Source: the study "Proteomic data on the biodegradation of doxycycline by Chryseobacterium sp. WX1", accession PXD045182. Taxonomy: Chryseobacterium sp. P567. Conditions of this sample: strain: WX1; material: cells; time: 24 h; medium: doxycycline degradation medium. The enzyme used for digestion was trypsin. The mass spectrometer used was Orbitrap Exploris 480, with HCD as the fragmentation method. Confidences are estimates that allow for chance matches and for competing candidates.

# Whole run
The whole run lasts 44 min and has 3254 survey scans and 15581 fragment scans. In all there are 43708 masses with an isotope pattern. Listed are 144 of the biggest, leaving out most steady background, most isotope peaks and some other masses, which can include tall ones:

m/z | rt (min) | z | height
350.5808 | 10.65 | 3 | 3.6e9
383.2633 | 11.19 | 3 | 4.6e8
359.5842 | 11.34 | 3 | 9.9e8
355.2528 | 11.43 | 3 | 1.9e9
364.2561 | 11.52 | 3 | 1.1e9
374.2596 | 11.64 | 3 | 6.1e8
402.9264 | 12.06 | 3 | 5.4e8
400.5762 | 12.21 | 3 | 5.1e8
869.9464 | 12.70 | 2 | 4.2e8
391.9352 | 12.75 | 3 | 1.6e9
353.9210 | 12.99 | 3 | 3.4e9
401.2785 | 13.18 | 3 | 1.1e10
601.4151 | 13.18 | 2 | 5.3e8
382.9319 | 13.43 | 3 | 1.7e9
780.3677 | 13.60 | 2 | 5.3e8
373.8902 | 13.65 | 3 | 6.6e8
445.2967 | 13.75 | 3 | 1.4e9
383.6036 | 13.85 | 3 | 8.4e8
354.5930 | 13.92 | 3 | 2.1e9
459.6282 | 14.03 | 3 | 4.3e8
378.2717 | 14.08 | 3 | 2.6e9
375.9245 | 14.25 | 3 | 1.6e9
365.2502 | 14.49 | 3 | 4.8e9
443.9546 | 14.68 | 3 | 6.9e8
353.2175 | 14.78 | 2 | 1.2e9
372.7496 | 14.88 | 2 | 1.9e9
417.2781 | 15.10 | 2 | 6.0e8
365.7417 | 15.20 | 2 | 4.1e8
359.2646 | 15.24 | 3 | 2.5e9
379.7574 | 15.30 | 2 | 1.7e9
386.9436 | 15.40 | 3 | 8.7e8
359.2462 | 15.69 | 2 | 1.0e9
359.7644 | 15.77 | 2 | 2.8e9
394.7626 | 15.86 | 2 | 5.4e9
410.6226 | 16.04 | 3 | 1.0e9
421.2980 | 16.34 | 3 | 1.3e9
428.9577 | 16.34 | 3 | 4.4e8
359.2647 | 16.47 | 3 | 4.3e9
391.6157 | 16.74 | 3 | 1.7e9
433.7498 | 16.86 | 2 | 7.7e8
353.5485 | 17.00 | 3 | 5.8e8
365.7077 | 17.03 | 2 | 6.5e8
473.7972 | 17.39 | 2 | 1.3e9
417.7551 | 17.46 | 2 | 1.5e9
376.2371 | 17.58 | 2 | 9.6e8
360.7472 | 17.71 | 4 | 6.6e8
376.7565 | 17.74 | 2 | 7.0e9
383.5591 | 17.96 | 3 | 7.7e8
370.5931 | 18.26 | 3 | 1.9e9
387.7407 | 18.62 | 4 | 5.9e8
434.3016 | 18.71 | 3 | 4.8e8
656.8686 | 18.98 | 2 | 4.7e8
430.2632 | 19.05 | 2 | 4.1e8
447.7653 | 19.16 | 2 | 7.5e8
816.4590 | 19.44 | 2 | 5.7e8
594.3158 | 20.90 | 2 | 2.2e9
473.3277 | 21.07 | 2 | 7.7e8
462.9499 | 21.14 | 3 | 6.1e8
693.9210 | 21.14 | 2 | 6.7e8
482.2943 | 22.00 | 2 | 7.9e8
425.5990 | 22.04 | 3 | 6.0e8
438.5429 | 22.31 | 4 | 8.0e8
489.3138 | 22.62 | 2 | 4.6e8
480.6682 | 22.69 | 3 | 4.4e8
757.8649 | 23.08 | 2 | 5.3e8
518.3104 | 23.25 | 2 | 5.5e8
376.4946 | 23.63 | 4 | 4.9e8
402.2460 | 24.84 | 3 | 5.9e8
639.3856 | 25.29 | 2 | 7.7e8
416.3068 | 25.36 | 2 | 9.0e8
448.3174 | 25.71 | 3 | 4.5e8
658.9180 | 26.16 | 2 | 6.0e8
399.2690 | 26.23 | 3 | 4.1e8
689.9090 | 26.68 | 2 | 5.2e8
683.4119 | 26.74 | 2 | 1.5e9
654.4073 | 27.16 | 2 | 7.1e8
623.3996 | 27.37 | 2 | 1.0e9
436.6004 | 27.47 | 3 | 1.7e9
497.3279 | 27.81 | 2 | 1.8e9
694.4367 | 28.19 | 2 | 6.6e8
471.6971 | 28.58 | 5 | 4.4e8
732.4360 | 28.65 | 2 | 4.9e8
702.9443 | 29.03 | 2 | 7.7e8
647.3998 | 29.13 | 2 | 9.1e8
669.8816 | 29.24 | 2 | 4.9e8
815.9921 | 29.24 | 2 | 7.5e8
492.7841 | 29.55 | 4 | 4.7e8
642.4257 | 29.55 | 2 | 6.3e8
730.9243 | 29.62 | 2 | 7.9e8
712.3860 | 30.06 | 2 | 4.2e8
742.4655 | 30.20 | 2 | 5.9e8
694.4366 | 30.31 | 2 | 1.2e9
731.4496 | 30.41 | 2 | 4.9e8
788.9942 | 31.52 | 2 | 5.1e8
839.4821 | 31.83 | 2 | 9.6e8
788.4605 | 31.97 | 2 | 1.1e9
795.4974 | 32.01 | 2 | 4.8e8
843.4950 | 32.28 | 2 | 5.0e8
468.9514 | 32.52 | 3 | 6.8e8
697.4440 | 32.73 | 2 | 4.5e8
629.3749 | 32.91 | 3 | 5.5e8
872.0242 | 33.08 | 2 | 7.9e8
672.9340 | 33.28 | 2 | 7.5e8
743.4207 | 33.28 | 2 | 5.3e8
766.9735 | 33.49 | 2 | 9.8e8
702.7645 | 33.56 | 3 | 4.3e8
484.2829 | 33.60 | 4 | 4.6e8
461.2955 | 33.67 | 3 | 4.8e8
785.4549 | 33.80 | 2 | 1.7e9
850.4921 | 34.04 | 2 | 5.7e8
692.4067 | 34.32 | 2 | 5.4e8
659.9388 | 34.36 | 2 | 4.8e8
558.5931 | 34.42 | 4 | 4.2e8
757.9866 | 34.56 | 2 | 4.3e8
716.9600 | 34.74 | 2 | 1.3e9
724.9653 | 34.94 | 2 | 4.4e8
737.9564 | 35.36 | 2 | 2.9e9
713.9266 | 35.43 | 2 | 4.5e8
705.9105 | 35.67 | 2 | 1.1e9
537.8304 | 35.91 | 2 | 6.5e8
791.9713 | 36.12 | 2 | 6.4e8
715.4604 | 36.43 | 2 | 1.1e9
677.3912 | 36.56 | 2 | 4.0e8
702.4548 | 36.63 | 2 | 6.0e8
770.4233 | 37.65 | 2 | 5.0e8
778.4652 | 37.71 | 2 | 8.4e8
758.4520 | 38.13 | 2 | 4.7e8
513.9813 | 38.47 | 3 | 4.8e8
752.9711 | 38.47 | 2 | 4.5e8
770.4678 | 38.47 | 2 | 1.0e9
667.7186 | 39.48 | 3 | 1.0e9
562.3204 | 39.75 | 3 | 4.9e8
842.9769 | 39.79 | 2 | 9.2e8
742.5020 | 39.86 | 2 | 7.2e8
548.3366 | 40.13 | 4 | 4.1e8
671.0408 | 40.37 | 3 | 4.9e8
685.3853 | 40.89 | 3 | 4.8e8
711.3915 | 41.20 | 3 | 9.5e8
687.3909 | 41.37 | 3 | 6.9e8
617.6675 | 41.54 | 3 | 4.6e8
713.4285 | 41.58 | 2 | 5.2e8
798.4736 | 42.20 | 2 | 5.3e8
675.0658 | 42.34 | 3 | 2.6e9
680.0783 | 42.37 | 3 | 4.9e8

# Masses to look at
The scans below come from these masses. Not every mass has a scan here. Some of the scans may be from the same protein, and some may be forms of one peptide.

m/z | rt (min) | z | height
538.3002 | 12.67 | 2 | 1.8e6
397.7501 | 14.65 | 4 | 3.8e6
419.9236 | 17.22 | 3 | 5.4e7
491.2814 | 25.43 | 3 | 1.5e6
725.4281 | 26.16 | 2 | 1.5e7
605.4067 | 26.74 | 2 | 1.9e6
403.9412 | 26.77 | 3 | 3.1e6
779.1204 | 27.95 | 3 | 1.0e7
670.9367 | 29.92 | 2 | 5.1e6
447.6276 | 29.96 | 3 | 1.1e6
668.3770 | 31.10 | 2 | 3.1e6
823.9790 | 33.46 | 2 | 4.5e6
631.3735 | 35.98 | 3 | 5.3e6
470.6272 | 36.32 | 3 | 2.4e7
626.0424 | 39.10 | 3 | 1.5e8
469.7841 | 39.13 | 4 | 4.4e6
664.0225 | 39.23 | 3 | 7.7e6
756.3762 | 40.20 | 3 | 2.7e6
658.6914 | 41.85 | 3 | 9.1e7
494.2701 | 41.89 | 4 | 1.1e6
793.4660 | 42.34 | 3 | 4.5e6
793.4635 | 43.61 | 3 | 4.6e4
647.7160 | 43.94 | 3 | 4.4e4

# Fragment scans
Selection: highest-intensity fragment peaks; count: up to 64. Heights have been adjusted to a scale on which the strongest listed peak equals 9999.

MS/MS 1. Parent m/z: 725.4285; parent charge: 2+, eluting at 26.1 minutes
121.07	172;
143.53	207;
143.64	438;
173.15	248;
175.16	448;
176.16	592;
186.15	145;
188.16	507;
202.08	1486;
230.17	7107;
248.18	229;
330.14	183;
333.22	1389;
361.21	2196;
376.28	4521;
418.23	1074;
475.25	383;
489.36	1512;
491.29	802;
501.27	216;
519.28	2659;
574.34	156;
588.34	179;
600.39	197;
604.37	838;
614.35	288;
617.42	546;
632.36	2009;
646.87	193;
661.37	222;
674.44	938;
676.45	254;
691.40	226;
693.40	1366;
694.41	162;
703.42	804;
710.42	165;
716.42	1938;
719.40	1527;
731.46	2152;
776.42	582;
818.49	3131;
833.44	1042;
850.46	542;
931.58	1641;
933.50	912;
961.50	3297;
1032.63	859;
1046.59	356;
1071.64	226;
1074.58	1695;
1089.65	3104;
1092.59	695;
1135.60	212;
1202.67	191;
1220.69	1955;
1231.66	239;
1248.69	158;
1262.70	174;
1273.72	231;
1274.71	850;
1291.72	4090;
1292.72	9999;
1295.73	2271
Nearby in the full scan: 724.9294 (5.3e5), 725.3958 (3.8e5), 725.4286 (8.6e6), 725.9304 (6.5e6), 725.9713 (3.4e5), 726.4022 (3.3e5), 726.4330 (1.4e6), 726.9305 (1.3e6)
Candidate: [+229.1629]-MGTLSGGQIK[+229.1629]
Est. probability: 99%
Next best: nothing close
Source protein: ABC transporter ATP-binding protein (EU348_06500, A0A411DKQ8, Chryseobacterium indologenes)
Fragment matches: whole tag 230.17 | y1 376.28 | b8 961.50 | y6 818.49 | y9 1089.65 | b3 519.28 | b1 361.21 | y5 731.46 | b4 632.36 | parent-H2O 2+ 716.42 | b9 1074.58 | y7 931.58 | b5 719.40 | y2 489.36 | a1 333.22 | b2 418.23 | b7 833.44 | y4 674.44 | a8 933.50 | y8 1032.63 | a4 604.37 | a3 491.29 | b6 776.42 | y3 617.42 | a9 1046.59 | b4-H2O 614.35 | y9-H2O 1071.64 | a5 691.40 | b3-H2O 501.27 | y3-NH3 600.39 | SGGQ internal 330.14

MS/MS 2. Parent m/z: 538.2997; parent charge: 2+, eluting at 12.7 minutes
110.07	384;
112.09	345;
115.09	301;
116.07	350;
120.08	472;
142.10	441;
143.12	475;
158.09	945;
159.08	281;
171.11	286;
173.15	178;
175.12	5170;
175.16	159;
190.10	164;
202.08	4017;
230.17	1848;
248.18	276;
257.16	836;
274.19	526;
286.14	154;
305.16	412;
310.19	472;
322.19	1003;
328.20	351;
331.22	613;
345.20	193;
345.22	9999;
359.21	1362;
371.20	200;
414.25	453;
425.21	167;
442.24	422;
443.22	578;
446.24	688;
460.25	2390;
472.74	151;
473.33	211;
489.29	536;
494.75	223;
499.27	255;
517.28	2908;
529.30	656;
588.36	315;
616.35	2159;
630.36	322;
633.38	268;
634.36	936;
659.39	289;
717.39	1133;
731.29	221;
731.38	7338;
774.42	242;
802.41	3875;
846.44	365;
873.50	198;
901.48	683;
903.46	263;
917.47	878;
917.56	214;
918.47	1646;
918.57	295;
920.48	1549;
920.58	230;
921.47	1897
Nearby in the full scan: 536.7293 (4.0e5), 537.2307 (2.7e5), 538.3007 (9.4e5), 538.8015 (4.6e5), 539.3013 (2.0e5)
Candidate: [+229.1629]-ESAVDAVR
Est. probability: 99%
Next best: nothing close
Source protein: Adenosylhomocysteinase (ahcY, A0A0N0ZYW2, Chryseobacterium indologenes)
Fragment matches: y3 345.22 | b5 731.38 | y1 175.12 | b6 802.41 | b3 517.28 | y4 460.25 | b4 616.35 | whole tag 230.17 | b1 359.21 | y7 717.39 | y1-NH3 158.09 | y2-NH3 257.16 | b2 446.24 | b7 901.48 | parent-H2O 2+ 529.30 | a1 331.22 | y4-NH3 443.22 | a3 489.29 | y2 274.19 | AV-CO internal 143.12 | y4-H2O 442.24 | y3-NH3 328.20 | imm. R-NH3 112.09 | y6 630.36 | a4 588.36 | AV internal 171.11 | SA internal 159.08 | b3-H2O 499.27 | a6 774.42 | AVD internal 286.14

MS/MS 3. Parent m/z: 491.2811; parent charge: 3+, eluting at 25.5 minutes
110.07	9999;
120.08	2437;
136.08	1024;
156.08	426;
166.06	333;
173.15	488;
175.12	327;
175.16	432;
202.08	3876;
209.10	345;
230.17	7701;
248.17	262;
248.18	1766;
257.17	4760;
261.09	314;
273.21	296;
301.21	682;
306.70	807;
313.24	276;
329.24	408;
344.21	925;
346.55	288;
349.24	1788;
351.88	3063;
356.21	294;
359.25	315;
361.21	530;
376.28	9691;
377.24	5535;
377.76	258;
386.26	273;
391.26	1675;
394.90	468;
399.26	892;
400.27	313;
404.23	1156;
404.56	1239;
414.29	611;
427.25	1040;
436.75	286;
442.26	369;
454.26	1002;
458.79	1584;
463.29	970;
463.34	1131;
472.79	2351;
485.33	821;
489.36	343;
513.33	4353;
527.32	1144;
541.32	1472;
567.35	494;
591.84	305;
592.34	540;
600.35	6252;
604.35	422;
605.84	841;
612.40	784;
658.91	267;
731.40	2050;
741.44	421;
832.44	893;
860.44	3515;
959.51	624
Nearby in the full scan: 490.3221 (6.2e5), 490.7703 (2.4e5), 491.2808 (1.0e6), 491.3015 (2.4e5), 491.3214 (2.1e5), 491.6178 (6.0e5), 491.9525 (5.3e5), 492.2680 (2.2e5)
Candidate: [+229.1629]-ALADMEVHK[+229.1629]
Est. probability: 95%
Next best: nothing close
Source protein: ABC transporter ATP-binding protein (EU348_06500, A0A411DKQ8, Chryseobacterium indologenes)
Fragment matches: imm. H 110.07 | y1 376.28 | whole tag 230.17 | b4 600.35 | y2 2+ 257.17 | y2 513.33 | b6 860.44 | b5 731.40 | a6 832.44 | b3 485.33 | y3 2+ 306.70 | y3 612.40 | b1 301.21 | b7 959.51 | b2 414.29 | y4 741.44 | y1-NH3 359.25 | ME internal 261.09 | a1 273.21 | y5 2+ 436.75

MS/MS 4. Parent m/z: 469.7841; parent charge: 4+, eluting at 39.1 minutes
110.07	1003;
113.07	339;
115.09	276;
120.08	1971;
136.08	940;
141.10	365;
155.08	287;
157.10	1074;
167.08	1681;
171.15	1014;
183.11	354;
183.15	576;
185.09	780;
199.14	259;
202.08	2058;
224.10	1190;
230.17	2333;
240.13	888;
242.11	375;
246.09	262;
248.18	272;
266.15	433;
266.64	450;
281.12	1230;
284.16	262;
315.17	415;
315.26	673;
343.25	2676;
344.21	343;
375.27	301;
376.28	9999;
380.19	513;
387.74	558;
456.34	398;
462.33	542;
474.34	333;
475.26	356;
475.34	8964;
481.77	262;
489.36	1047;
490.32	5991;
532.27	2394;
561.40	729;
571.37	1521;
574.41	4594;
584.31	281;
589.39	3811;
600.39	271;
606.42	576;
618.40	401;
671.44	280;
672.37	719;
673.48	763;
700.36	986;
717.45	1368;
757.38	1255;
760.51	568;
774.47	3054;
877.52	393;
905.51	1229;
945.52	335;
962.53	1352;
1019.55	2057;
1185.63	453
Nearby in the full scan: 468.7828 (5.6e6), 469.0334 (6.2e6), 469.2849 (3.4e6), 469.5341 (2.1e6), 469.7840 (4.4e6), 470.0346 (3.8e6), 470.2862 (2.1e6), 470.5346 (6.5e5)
Candidate: [+229.1629]-LFVQGMGGPSVVVK[+229.1629]
Est. probability: 99%
Next best: nothing close
Source protein: DUF4270 family protein (EU348_14990, A0A411DQ15, Chryseobacterium indologenes)
Fragment matches: y1 376.28 | y2 475.34 | b2 490.32 | y3 574.41 | b3 589.39 | b5 774.47 | b1 343.25 | whole tag 230.17 | b8 1019.55 | imm. F 120.08 | PS-H2O internal 167.08 | b4 717.45 | b7 962.53 | b6 905.51 | GPS-H2O internal 224.10 | PS-CO internal 157.10 | VV-CO internal 171.15 | PS internal 185.09 | y4 673.48 | a3 561.40 | a1 315.26 | y5 760.51 | a2 462.33 | b10-H2O 1185.63 | PSV-H2O internal 266.15 | a6 877.52 | GPS internal 242.11 | GP internal 155.08 | GMG internal 246.09 | PSV internal 284.16 | VV internal 199.14

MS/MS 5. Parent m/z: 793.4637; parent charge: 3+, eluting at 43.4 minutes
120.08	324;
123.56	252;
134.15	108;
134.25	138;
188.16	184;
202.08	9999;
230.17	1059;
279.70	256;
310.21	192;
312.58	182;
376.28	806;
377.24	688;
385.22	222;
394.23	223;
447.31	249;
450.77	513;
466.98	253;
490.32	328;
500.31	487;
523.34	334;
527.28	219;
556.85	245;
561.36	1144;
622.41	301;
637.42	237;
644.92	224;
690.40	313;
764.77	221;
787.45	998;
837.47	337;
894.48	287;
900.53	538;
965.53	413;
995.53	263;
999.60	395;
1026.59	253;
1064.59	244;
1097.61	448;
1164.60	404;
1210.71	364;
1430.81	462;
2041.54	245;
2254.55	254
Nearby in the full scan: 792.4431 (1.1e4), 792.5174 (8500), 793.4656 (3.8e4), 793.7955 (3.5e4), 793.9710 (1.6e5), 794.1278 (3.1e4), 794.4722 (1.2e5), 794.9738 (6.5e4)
Candidate: [+229.1629]-QSLTQIVITGITGFEGGAK[+229.1629]
Est. probability: 99%
Next best: nothing close
Source protein: Large ribosomal subunit protein bL21 (rplU, A0A411DPG2, Chryseobacterium indologenes)
Fragment matches: y4 561.36 | whole tag 230.17 | b5 787.45 | y1 376.28 | b6 900.53 | b7 999.60 | y6 837.47 | imm. F 120.08 | y5 690.40 | y7 894.48 | y8 995.53 | y2 447.31

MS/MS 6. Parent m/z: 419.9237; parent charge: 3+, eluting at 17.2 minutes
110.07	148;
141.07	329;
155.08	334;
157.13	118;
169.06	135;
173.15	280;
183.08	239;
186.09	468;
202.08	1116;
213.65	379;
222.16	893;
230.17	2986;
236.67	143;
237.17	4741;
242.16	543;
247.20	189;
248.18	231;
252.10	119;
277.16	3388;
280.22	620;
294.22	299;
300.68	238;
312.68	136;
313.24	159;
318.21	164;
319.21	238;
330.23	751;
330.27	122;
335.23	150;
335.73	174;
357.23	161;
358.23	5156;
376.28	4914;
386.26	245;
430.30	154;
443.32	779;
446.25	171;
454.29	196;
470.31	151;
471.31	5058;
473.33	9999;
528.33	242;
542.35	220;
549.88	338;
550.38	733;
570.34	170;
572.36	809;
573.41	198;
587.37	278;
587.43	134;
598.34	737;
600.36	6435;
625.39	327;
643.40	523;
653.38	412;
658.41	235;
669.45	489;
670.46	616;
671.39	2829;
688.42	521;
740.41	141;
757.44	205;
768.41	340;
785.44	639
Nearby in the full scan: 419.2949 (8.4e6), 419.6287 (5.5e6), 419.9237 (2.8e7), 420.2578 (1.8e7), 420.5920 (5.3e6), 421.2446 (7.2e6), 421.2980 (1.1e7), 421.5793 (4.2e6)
Candidate: [+229.1629]-QIEANPK[+229.1629]
Est. probability: 99%
Next best: nothing close
Source protein: Tetratricopeptide repeat protein (EG352_04805, A0AAD1DUA5, Chryseobacterium indologenes)
Fragment matches: y2 473.33 | b3 600.36 | b1 358.23 | b2 471.31 | y1 376.28 | y2 2+ 237.17 | whole tag 230.17 | b4 671.39 | a3 572.36 | a2 443.32 | a1 330.23 | b5 785.44 | a4 643.40 | AN internal 186.09 | b4-H2O 653.38 | b5-NH3 768.41 | y3 587.37 | y4 658.41 | a5 757.44 | b2-NH3 454.29 | y3-NH3 570.34

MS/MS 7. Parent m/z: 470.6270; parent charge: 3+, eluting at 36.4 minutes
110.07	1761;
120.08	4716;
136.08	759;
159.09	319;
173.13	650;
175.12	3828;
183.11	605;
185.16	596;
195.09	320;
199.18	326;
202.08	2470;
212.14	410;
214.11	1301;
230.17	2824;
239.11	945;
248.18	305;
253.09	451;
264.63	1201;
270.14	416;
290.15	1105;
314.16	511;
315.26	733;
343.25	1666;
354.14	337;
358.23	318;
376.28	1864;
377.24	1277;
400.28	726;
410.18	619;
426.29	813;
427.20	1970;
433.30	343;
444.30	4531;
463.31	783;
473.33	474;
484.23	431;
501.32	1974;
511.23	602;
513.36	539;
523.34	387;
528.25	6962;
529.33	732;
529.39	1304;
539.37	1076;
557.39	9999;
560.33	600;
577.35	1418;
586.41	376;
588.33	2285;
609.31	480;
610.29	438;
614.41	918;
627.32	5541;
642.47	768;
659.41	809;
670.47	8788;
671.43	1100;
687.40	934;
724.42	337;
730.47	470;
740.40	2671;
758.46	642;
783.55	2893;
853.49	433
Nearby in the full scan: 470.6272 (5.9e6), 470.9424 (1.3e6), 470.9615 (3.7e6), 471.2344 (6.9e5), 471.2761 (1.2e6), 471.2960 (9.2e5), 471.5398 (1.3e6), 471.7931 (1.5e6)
Candidate: [+229.1629]-ITLLLVTHDR
Est. probability: 99%
Next best: nothing close
Source protein: ABC transporter ATP-binding protein (EU348_06500, A0A411DKQ8, Chryseobacterium indologenes)
Fragment matches: b3 557.39 | b4 670.47 | y4 528.25 | y5 627.32 | b2 444.30 | y1 175.12 | b5 783.55 | whole tag 230.17 | y6 740.40 | y3 427.20 | imm. H 110.07 | b1 343.25 | a3 529.39 | y3 2+ 214.11 | y4 2+ 264.63 | y2 290.15 | b3-H2O 539.37 | TH internal 239.11 | b2-H2O 426.29 | a4 642.47 | a1 315.26 | y3-NH3 410.18 | y4-NH3 511.23 | y5 2+ 314.16 | y5-H2O 609.31 | HD internal 253.09 | y5-NH3 610.29 | y7 853.49 | THD internal 354.14

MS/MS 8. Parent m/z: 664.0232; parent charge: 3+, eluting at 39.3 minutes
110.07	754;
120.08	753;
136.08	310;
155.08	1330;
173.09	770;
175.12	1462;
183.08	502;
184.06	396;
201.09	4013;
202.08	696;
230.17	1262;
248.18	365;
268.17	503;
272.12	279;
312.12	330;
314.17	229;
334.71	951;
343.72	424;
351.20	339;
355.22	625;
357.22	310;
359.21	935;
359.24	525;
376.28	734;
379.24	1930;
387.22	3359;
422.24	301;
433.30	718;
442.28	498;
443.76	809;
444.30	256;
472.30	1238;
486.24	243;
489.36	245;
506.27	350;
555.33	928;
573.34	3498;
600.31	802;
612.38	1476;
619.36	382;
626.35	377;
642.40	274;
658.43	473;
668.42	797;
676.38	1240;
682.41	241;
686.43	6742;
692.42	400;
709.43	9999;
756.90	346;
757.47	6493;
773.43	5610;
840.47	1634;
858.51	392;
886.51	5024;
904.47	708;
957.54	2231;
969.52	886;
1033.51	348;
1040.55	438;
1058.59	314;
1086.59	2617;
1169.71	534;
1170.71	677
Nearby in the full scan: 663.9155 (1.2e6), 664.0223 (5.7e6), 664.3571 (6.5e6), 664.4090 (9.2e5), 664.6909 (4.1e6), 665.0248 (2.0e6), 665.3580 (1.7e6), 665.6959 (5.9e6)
Candidate: [+229.1629]-EITLAEAEMPGLMSIR
Est. probability: 60%
Next best: [+229.1629]-EITLAEAEMPGLM[+15.9949]AIR (confidence 30%)
More than one peptide fits the precursor and some of the fragments.
Fragment matches (best match): b4 686.43 | b5 757.47 | y7 773.43 | b6 886.51 | AE internal 201.09 | b3 573.34 | y7 2+ 387.22 | b8 1086.59 | b7 957.54 | y1 175.12 | PG internal 155.08 | whole tag 230.17 | y6 676.38 | b2 472.30 | b1 359.21 | b4-H2O 668.42 | AE-CO internal 173.09 | y8 904.47 | PGL internal 268.17 | AE-H2O internal 183.08 | a4 658.43 | a6 858.51 | y5 619.36 | y4 506.27 | y9 1033.51 | a8 1058.59 | y3-H2O 357.22 | AEA internal 272.12 | a2 444.30 | PGLMS internal 486.24 | LAE internal 314.17

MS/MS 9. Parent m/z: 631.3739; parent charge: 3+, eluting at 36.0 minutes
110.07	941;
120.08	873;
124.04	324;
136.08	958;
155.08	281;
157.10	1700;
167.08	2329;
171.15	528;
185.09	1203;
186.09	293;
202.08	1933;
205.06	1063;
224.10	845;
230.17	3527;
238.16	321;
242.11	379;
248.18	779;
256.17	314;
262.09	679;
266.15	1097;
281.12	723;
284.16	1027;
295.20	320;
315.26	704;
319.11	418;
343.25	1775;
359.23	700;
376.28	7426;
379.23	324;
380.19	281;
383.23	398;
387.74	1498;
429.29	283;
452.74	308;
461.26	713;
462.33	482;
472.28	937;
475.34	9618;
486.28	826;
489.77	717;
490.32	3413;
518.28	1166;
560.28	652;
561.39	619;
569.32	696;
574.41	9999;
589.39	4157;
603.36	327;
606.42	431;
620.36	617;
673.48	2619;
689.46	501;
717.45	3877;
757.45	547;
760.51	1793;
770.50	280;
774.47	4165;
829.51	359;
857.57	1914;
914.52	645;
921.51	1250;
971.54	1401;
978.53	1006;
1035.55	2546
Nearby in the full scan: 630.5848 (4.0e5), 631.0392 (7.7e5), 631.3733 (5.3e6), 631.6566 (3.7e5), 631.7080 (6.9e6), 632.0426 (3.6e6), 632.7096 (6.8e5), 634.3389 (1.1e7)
Against scan 4, this peptide measures about 15.99 Da heavier. The peaks in common include that scan's b3, b4, b5, y1, y2, y3, y4 and y5. Moved by the same mass: scan 4's b6 to 921.51, b7 to 978.53, b8 to 1035.55.
Candidate: [+229.1629]-LFVQGM[+15.9949]GGPSVVVK[+229.1629]
Est. probability: 99%
Next best: nothing close
Source protein: DUF4270 family protein (EU348_14990, A0A411DQ15, Chryseobacterium indologenes)
Fragment matches: y3 574.41 | y2 475.34 | y1 376.28 | b5 774.47 | b3 589.39 | b4 717.45 | whole tag 230.17 | b2 490.32 | y4 673.48 | b8 1035.55 | PS-H2O internal 167.08 | y6 857.57 | y5 760.51 | b1 343.25 | PS-CO internal 157.10 | b6 921.51 | PS internal 185.09 | PSV-H2O internal 266.15 | GM[+15.9949] internal 205.06 | PSV internal 284.16 | b7 978.53 | imm. F 120.08 | GPS-H2O internal 224.10 | a1 315.26 | GM[+15.9949]G internal 262.09 | a3 561.39 | b5-NH3 757.45 | a4 689.46 | a2 462.33 | GM[+15.9949]GG internal 319.11 | PSVV internal 383.23 | GPS internal 242.11 | QG internal 186.09 | y6 2+ 429.29 | GP internal 155.08

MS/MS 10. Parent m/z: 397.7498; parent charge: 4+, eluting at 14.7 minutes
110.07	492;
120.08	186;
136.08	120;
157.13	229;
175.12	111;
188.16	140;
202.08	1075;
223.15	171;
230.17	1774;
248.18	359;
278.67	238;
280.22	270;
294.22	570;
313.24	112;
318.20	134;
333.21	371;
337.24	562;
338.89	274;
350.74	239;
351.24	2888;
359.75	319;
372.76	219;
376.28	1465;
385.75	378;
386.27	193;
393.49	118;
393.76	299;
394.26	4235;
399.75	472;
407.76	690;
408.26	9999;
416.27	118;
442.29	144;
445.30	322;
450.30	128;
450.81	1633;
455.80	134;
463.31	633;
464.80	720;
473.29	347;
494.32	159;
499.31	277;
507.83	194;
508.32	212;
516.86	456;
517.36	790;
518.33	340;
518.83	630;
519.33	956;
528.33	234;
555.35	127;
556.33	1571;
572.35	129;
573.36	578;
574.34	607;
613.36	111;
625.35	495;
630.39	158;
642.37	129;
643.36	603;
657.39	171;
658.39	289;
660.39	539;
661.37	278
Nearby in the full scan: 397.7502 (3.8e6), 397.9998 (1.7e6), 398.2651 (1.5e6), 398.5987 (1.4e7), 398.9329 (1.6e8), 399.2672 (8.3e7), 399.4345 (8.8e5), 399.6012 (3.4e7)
Candidate: [+229.1629]-K[+229.1629]NNLSQS[-18.0106]K[+229.1629]
Est. probability: 75%
Next best: [+229.1629]-K[+229.1629]NNLS[-18.0106]QSK[+229.1629] (confidence 10%); none of these (confidence 15%)
The peaks do not settle the modification site.
Source protein: Large ribosomal subunit protein bL21 (rplU, A0A411DPG2, Chryseobacterium indologenes)
Fragment matches (best match): b3 2+ 408.26 | b2 2+ 351.24 | whole tag 230.17 | y3-NH3 556.33 | y1 376.28 | b4 2+ 464.80 | y4-NH3 643.36 | y3 573.36 | b1 2+ 294.22 | y4 660.39 | b3-NH3 2+ 399.75 | y2 445.30 | b5-H2O 2+ 499.31 | y3-NH3 2+ 278.67 | b5 2+ 508.32 | y2 2+ 223.15 | b4-H2O 2+ 455.80 | y4-H2O 642.37 | b6 2+ 572.35 | y3-H2O 555.35 | parent-NH3 4+ 393.49

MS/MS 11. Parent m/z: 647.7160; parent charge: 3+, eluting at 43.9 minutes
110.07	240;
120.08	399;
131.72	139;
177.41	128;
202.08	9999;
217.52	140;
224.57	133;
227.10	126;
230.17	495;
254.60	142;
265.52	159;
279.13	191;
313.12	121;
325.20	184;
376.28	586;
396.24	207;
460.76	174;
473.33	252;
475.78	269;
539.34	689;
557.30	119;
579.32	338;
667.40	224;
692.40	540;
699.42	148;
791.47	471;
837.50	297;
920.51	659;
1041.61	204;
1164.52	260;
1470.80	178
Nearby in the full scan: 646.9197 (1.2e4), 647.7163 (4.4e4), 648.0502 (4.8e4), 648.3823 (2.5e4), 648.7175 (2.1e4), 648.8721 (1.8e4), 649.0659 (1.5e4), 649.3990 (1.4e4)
Candidate: [+229.1629]-MFAIVEIAGLQYK[+229.1629]
Est. probability: 99%
Next best: nothing close
Source protein: Large ribosomal subunit protein bL21 (rplU, A0A411DPG2, Chryseobacterium indologenes)
Fragment matches: y2 539.34 | b6 920.51 | y1 376.28 | b4 692.40 | whole tag 230.17 | b5 791.47 | imm. F 120.08 | b3 579.32 | y5 837.50 | y3 667.40

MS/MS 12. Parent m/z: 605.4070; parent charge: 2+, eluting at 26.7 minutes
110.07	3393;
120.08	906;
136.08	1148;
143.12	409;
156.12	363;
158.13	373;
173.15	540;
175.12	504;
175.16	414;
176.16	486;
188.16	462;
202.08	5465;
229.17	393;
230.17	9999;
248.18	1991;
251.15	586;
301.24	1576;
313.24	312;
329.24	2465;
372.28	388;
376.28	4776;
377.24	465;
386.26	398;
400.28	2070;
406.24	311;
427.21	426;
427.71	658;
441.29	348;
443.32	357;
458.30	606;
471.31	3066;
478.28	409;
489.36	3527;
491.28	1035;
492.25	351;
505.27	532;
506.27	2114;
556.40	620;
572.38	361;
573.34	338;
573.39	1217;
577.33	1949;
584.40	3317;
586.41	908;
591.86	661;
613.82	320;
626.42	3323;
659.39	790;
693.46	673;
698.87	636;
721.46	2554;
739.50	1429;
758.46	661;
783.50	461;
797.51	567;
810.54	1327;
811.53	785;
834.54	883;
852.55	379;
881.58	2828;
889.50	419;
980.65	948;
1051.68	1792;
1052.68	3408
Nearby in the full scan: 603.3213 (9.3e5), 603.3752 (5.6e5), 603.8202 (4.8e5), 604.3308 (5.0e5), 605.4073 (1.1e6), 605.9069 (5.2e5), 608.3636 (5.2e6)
Candidate: [+229.1629]-VAALHLK[+229.1629]
Est. probability: 98%
Next best: nothing close
Source protein: Adenosylhomocysteinase (ahcY, A0A0N0ZYW2, Chryseobacterium indologenes)
Fragment matches: whole tag 230.17 | y1 376.28 | y2 489.36 | imm. H 110.07 | y3 626.42 | b4 584.40 | b3 471.31 | y6 881.58 | b5 721.46 | b1 329.24 | b2 400.28 | a1 301.24 | y4 739.50 | y5 810.54 | b6 834.54 | a5 693.46 | a4 556.40 | LH internal 251.15 | a2 372.28 | a3 443.32 | y6 2+ 441.29

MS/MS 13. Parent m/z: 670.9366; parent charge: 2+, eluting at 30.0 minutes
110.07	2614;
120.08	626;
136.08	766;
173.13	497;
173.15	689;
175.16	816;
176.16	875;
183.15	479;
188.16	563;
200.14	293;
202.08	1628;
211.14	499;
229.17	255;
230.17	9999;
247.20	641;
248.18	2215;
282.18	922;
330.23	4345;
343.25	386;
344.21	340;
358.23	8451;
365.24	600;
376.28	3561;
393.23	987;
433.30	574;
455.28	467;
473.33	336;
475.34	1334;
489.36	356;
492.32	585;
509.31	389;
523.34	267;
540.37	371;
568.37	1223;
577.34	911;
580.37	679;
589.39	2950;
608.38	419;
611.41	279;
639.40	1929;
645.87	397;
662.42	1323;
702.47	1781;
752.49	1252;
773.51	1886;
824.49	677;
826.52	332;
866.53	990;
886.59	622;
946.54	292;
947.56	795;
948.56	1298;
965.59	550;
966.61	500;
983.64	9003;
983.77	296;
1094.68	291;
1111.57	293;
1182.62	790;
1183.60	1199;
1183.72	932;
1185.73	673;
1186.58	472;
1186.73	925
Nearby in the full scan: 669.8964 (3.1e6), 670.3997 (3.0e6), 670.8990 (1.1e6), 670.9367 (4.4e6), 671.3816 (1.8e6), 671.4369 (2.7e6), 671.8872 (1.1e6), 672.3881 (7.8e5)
Candidate: [+229.1629]-QPLAINVK[+229.1629]
Est. probability: 99%
Next best: nothing close
Source protein: MmcQ/YjbR family DNA-binding protein (EU348_11335, A0A411DN79, Chryseobacterium indologenes)
Fragment matches: whole tag 230.17 | y7 983.64 | b1 358.23 | a1 330.23 | y1 376.28 | y3 589.39 | b4 639.40 | y5 773.51 | y4 702.47 | y2 475.34 | b7-NH3 948.56 | b5 752.49 | b3 568.37 | b6 866.53 | PLA internal 282.18 | y6 886.59 | y7 2+ 492.32 | y7-NH3 966.61 | PL internal 211.14 | PL-CO internal 183.15 | b2 455.28 | PLAINV internal 608.38 | PLAIN internal 509.31 | a3 540.37 | a4 611.41

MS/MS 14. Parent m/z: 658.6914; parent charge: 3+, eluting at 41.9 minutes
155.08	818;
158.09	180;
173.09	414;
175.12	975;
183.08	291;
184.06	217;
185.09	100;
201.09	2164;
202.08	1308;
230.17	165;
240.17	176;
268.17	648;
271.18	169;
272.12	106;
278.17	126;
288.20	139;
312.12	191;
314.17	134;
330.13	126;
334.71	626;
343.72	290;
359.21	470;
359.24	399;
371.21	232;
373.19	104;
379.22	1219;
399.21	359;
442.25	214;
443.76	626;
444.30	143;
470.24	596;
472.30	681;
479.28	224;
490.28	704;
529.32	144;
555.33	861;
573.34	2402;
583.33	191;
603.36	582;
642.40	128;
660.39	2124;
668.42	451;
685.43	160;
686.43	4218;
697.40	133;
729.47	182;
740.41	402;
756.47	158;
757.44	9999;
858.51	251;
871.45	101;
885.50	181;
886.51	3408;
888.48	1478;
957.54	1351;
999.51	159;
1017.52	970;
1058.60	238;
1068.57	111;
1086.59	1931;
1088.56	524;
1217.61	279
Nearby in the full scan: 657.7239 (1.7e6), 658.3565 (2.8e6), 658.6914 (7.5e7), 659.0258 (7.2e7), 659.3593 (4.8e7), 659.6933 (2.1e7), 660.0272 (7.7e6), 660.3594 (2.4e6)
Candidate: [+229.1629]-EITLAEAEMPGLMAIR
Est. probability: 99%
Next best: nothing close
Source protein: Adenosylhomocysteinase (ahcY, A0A0N0ZYW2, Chryseobacterium indologenes)
Fragment matches: y7 757.44 | b4 686.43 | b6 886.51 | b3 573.34 | AE internal 201.09 | y6 660.39 | b8 1086.59 | y8 888.48 | b7 957.54 | y7 2+ 379.22 | y1 175.12 | y9 1017.52 | b3-H2O 555.33 | PG internal 155.08 | y4 490.28 | b2 472.30 | PGL internal 268.17 | PGLMA internal 470.24 | y5 603.36 | y10 1088.56 | b1 359.21 | b4-H2O 668.42 | AE-CO internal 173.09 | y7-NH3 740.41 | y3 359.24 | MPGL internal 399.21 | AE-H2O internal 183.08 | a6 858.51 | a8 1058.60 | PGLMAI internal 583.33 | EAE-H2O internal 312.12 | y1-NH3 158.09 | y2-NH3 271.18 | whole tag 230.17 | y9-H2O 999.51 | a2 444.30 | y2 288.20 | LAE internal 314.17 | EAE internal 330.13 | b8-H2O 1068.57 | AEA internal 272.12 | GLMA internal 373.19 | y8-NH3 871.45

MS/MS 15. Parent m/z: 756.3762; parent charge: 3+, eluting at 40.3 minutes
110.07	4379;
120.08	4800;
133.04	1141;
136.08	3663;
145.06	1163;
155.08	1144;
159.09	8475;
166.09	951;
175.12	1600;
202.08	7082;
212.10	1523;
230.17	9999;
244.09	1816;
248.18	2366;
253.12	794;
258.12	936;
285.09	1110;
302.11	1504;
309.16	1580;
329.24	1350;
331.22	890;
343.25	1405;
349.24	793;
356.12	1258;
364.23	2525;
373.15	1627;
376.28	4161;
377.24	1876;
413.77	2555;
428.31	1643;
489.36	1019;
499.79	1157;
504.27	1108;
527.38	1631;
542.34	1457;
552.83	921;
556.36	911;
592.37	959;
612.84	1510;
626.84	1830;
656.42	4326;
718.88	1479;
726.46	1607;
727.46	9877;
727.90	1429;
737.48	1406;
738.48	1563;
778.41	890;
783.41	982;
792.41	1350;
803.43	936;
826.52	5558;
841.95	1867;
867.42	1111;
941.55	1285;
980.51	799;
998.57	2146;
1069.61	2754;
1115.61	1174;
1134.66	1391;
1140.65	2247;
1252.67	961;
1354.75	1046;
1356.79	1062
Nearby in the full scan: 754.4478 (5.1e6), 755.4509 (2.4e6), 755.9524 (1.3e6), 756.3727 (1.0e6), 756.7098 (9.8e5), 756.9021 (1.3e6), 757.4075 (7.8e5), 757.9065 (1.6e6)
Candidate: [+229.1629]-LVNLGC[+57.0215]ATGHPSFVMSNSF
Est. probability: 90%
Next best: nothing close
Source protein: Adenosylhomocysteinase (ahcY, A0A0N0ZYW2, Chryseobacterium indologenes)
Fragment matches: whole tag 230.17 | imm. F 120.08 | imm. H 110.07 | b14 2+ 841.95 | b10 2+ 626.84 | b12 2+ 718.88 | b1 343.25 | b13 2+ 792.41 | b9 1115.61 | imm. C(cam) 133.04 | b13-H2O 2+ 783.41 | b10 1252.67 | y1 166.09 | b3 556.36 | y2 253.12

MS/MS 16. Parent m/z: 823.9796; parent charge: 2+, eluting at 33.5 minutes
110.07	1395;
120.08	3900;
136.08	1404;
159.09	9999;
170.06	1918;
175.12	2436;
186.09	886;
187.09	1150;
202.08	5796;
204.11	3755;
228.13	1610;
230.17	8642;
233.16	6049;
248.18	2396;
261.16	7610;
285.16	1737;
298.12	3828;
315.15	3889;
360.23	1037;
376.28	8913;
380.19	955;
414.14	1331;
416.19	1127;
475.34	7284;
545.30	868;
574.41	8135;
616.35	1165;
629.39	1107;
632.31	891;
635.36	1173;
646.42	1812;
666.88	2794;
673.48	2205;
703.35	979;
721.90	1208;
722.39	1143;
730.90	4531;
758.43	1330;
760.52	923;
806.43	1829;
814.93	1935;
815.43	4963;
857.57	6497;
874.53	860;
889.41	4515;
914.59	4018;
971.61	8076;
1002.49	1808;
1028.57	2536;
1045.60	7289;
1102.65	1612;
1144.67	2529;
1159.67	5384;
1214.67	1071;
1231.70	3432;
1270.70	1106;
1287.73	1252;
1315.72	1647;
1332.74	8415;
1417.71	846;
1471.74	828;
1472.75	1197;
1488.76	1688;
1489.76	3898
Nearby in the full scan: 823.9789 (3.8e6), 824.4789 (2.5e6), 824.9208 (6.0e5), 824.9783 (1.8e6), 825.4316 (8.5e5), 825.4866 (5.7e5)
Relative to scan 4, the neutral mass is about 229.16 Da lighter. Shared peaks include scan 4's y1, y2, y3, y4 and y5. Moved by the same mass: that scan's b2 to 261.16, b3 to 360.23, b5 to 545.30.
Candidate: LFVQGMGGPSVVVK[+229.1629]
Est. probability: 99%
Next best: nothing close
Source protein: DUF4270 family protein (EU348_14990, A0A411DQ15, Chryseobacterium indologenes)
Fragment matches: y1 376.28 | whole tag 230.17 | y3 574.41 | y8 971.61 | b2 261.16 | y2 475.34 | y6 857.57 | a2 233.16 | y10 1159.67 | y7 914.59 | imm. F 120.08 | y4 673.48 | VQG internal 285.16 | y9 1102.65 | y13-H2O 2+ 758.43 | y11 1287.73 | y11-H2O 2+ 635.36 | VQGM internal 416.19 | y11-NH3 1270.70 | b3 360.23 | y5 760.52 | b5 545.30

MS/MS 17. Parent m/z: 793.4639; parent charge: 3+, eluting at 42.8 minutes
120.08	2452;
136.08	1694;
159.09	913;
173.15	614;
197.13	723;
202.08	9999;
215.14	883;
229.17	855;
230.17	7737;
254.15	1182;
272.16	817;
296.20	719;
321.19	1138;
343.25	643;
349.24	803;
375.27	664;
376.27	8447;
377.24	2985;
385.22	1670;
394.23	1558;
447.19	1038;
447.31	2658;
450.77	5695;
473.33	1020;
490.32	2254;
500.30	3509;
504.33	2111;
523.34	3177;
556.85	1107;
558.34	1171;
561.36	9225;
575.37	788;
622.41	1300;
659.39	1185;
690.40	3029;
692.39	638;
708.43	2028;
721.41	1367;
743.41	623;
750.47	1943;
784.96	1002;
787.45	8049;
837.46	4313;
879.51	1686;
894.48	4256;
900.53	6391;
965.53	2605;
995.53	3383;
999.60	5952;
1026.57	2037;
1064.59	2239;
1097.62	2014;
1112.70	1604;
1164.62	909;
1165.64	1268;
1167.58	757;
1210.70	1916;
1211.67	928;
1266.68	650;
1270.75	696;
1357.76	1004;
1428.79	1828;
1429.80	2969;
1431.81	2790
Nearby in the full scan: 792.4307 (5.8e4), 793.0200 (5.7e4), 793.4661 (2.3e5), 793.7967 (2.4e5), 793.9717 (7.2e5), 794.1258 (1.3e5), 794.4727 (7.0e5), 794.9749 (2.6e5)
The same precursor as scan 5. The peaks in common include that scan's b7, y1, y2, y4, y5, y6, y7 and y8.
Candidate: [+229.1629]-QSLTQIVITGITGFEGGAK[+229.1629]
Est. probability: 99%
Next best: nothing close
Source protein: Large ribosomal subunit protein bL21 (rplU, A0A411DPG2, Chryseobacterium indologenes)
Fragment matches: y4 561.36 | y1 376.27 | b5 787.45 | whole tag 230.17 | b6 900.53 | b7 999.60 | y6 837.46 | y7 894.48 | y8 995.53 | y5 690.40 | y2 447.31 | imm. F 120.08 | y3 504.33 | y10 1165.64 | b4 659.39 | ITG-H2O internal 254.15 | b3 558.34 | LT internal 215.14 | ITG internal 272.16 | LT-H2O internal 197.13 | b10 1270.75 | y11 1266.68

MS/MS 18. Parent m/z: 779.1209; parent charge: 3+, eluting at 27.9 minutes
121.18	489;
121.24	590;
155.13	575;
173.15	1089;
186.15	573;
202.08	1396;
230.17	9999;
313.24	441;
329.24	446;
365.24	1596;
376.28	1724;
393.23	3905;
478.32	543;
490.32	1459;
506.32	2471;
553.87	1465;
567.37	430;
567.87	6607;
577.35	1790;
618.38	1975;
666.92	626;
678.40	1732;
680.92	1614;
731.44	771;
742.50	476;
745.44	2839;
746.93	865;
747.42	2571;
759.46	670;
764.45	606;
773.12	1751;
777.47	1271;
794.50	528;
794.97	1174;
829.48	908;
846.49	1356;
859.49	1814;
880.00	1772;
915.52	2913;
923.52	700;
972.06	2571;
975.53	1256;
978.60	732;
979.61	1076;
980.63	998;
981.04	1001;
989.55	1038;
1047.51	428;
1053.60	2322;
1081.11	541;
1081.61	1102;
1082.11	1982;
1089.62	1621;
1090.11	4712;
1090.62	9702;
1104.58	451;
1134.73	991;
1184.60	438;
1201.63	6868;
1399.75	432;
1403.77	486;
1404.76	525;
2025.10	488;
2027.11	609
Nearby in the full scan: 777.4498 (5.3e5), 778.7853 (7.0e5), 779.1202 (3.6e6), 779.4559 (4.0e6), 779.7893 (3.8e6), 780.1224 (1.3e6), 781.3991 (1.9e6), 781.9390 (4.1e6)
Candidate: [+229.1629]-YIATVK[+229.1629]PEEVEQNK[+229.1629]
Est. probability: 99%
Next best: nothing close
Source protein: Tetratricopeptide repeat protein (EG352_04805, A0AAD1DUA5, Chryseobacterium indologenes)
Fragment matches: whole tag 230.17 | y8 1201.63 | b6 2+ 567.87 | b1 393.23 | y12 2+ 915.52 | b9 2+ 745.44 | y4 747.42 | y13 2+ 972.06 | b2 506.32 | y3 618.38 | b11 2+ 859.49 | b3 577.35 | y11 2+ 880.00 | parent-H2O 3+ 773.12 | b4 678.40 | y1 376.28 | b8 2+ 680.92 | a1 365.24 | y2 490.32 | y5 846.49 | b5 777.47 | y6 975.53 | b10 2+ 794.97 | b6 1134.73 | y10 2+ 829.48 | b12 2+ 923.52 | b5-H2O 759.46 | a2 478.32 | y7 1104.58 | y8-NH3 1184.60

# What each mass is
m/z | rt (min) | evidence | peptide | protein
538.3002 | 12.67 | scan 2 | [+229.1629]-ESAVDAVR | ahcY
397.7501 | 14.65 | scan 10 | [+229.1629]-K[+229.1629]NNLSQS[-18.0106]K[+229.1629] (site uncertain) | rplU
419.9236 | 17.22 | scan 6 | [+229.1629]-QIEANPK[+229.1629] | Tetratricopeptide repeat protein (A0AAD1DUA5)
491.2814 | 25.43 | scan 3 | [+229.1629]-ALADMEVHK[+229.1629] | ABC transporter ATP-binding protein (A0A411DKQ8)
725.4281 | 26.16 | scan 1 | [+229.1629]-MGTLSGGQIK[+229.1629] | ABC transporter ATP-binding protein (A0A411DKQ8)
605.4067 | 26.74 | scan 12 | [+229.1629]-VAALHLK[+229.1629] | ahcY
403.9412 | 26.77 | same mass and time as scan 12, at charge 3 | [+229.1629]-VAALHLK[+229.1629] | ahcY
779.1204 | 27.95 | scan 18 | [+229.1629]-YIATVK[+229.1629]PEEVEQNK[+229.1629] | Tetratricopeptide repeat protein (A0AAD1DUA5)
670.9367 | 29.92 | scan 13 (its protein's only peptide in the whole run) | [+229.1629]-QPLAINVK[+229.1629] | MmcQ/YjbR family DNA-binding protein (A0A411DN79) (rests on one peptide)
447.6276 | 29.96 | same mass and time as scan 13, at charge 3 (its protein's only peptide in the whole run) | [+229.1629]-QPLAINVK[+229.1629] | MmcQ/YjbR family DNA-binding protein (A0A411DN79) (rests on one peptide)
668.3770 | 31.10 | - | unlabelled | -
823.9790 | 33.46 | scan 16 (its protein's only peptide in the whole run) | LFVQGMGGPSVVVK[+229.1629] | DUF4270 family protein (A0A411DQ15) (rests on one peptide)
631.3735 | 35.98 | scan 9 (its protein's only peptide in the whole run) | [+229.1629]-LFVQGM[+15.9949]GGPSVVVK[+229.1629] | DUF4270 family protein (A0A411DQ15) (rests on one peptide)
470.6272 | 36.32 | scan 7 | [+229.1629]-ITLLLVTHDR | ABC transporter ATP-binding protein (A0A411DKQ8)
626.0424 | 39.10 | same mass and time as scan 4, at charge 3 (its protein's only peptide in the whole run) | [+229.1629]-LFVQGMGGPSVVVK[+229.1629] | DUF4270 family protein (A0A411DQ15) (rests on one peptide)
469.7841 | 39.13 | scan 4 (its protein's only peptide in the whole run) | [+229.1629]-LFVQGMGGPSVVVK[+229.1629] | DUF4270 family protein (A0A411DQ15) (rests on one peptide)
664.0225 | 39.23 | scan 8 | [+229.1629]-EITLAEAEMPGLMSIR (uncertain) | -
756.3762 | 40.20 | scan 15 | [+229.1629]-LVNLGC[+57.0215]ATGHPSFVMSNSF | ahcY
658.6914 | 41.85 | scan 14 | [+229.1629]-EITLAEAEMPGLMAIR | ahcY
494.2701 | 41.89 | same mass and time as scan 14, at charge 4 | [+229.1629]-EITLAEAEMPGLMAIR | ahcY
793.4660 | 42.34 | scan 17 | [+229.1629]-QSLTQIVITGITGFEGGAK[+229.1629] | rplU
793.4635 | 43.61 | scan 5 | [+229.1629]-QSLTQIVITGITGFEGGAK[+229.1629] | rplU
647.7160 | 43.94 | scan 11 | [+229.1629]-MFAIVEIAGLQYK[+229.1629] | rplU

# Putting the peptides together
- Scans 1, 3 and 7: 3 peptides of ABC transporter ATP-binding protein (EU348_06500, A0A411DKQ8, Chryseobacterium indologenes). These scans cover residues 116-124, 148-157 and 203-212 of its 630 residues.
- Scans 2, 12, 14 and 15: 4 peptides of Adenosylhomocysteinase (ahcY, A0A0N0ZYW2, Chryseobacterium indologenes). These scans cover residues 24-39, 202-209, 349-367 and 399-405 of its 437 residues.
- Scans 5, 10, 11 and 17: 3 peptides of Large ribosomal subunit protein bL21 (rplU, A0A411DPG2, Chryseobacterium indologenes). These scans cover residues 1-13, 90-108 and 142-149 of its 192 residues.
- Scans 6 and 18: 2 peptides of Tetratricopeptide repeat protein (EG352_04805, A0AAD1DUA5, Chryseobacterium indologenes). These scans cover residues 57-63 and 125-138 of its 186 residues.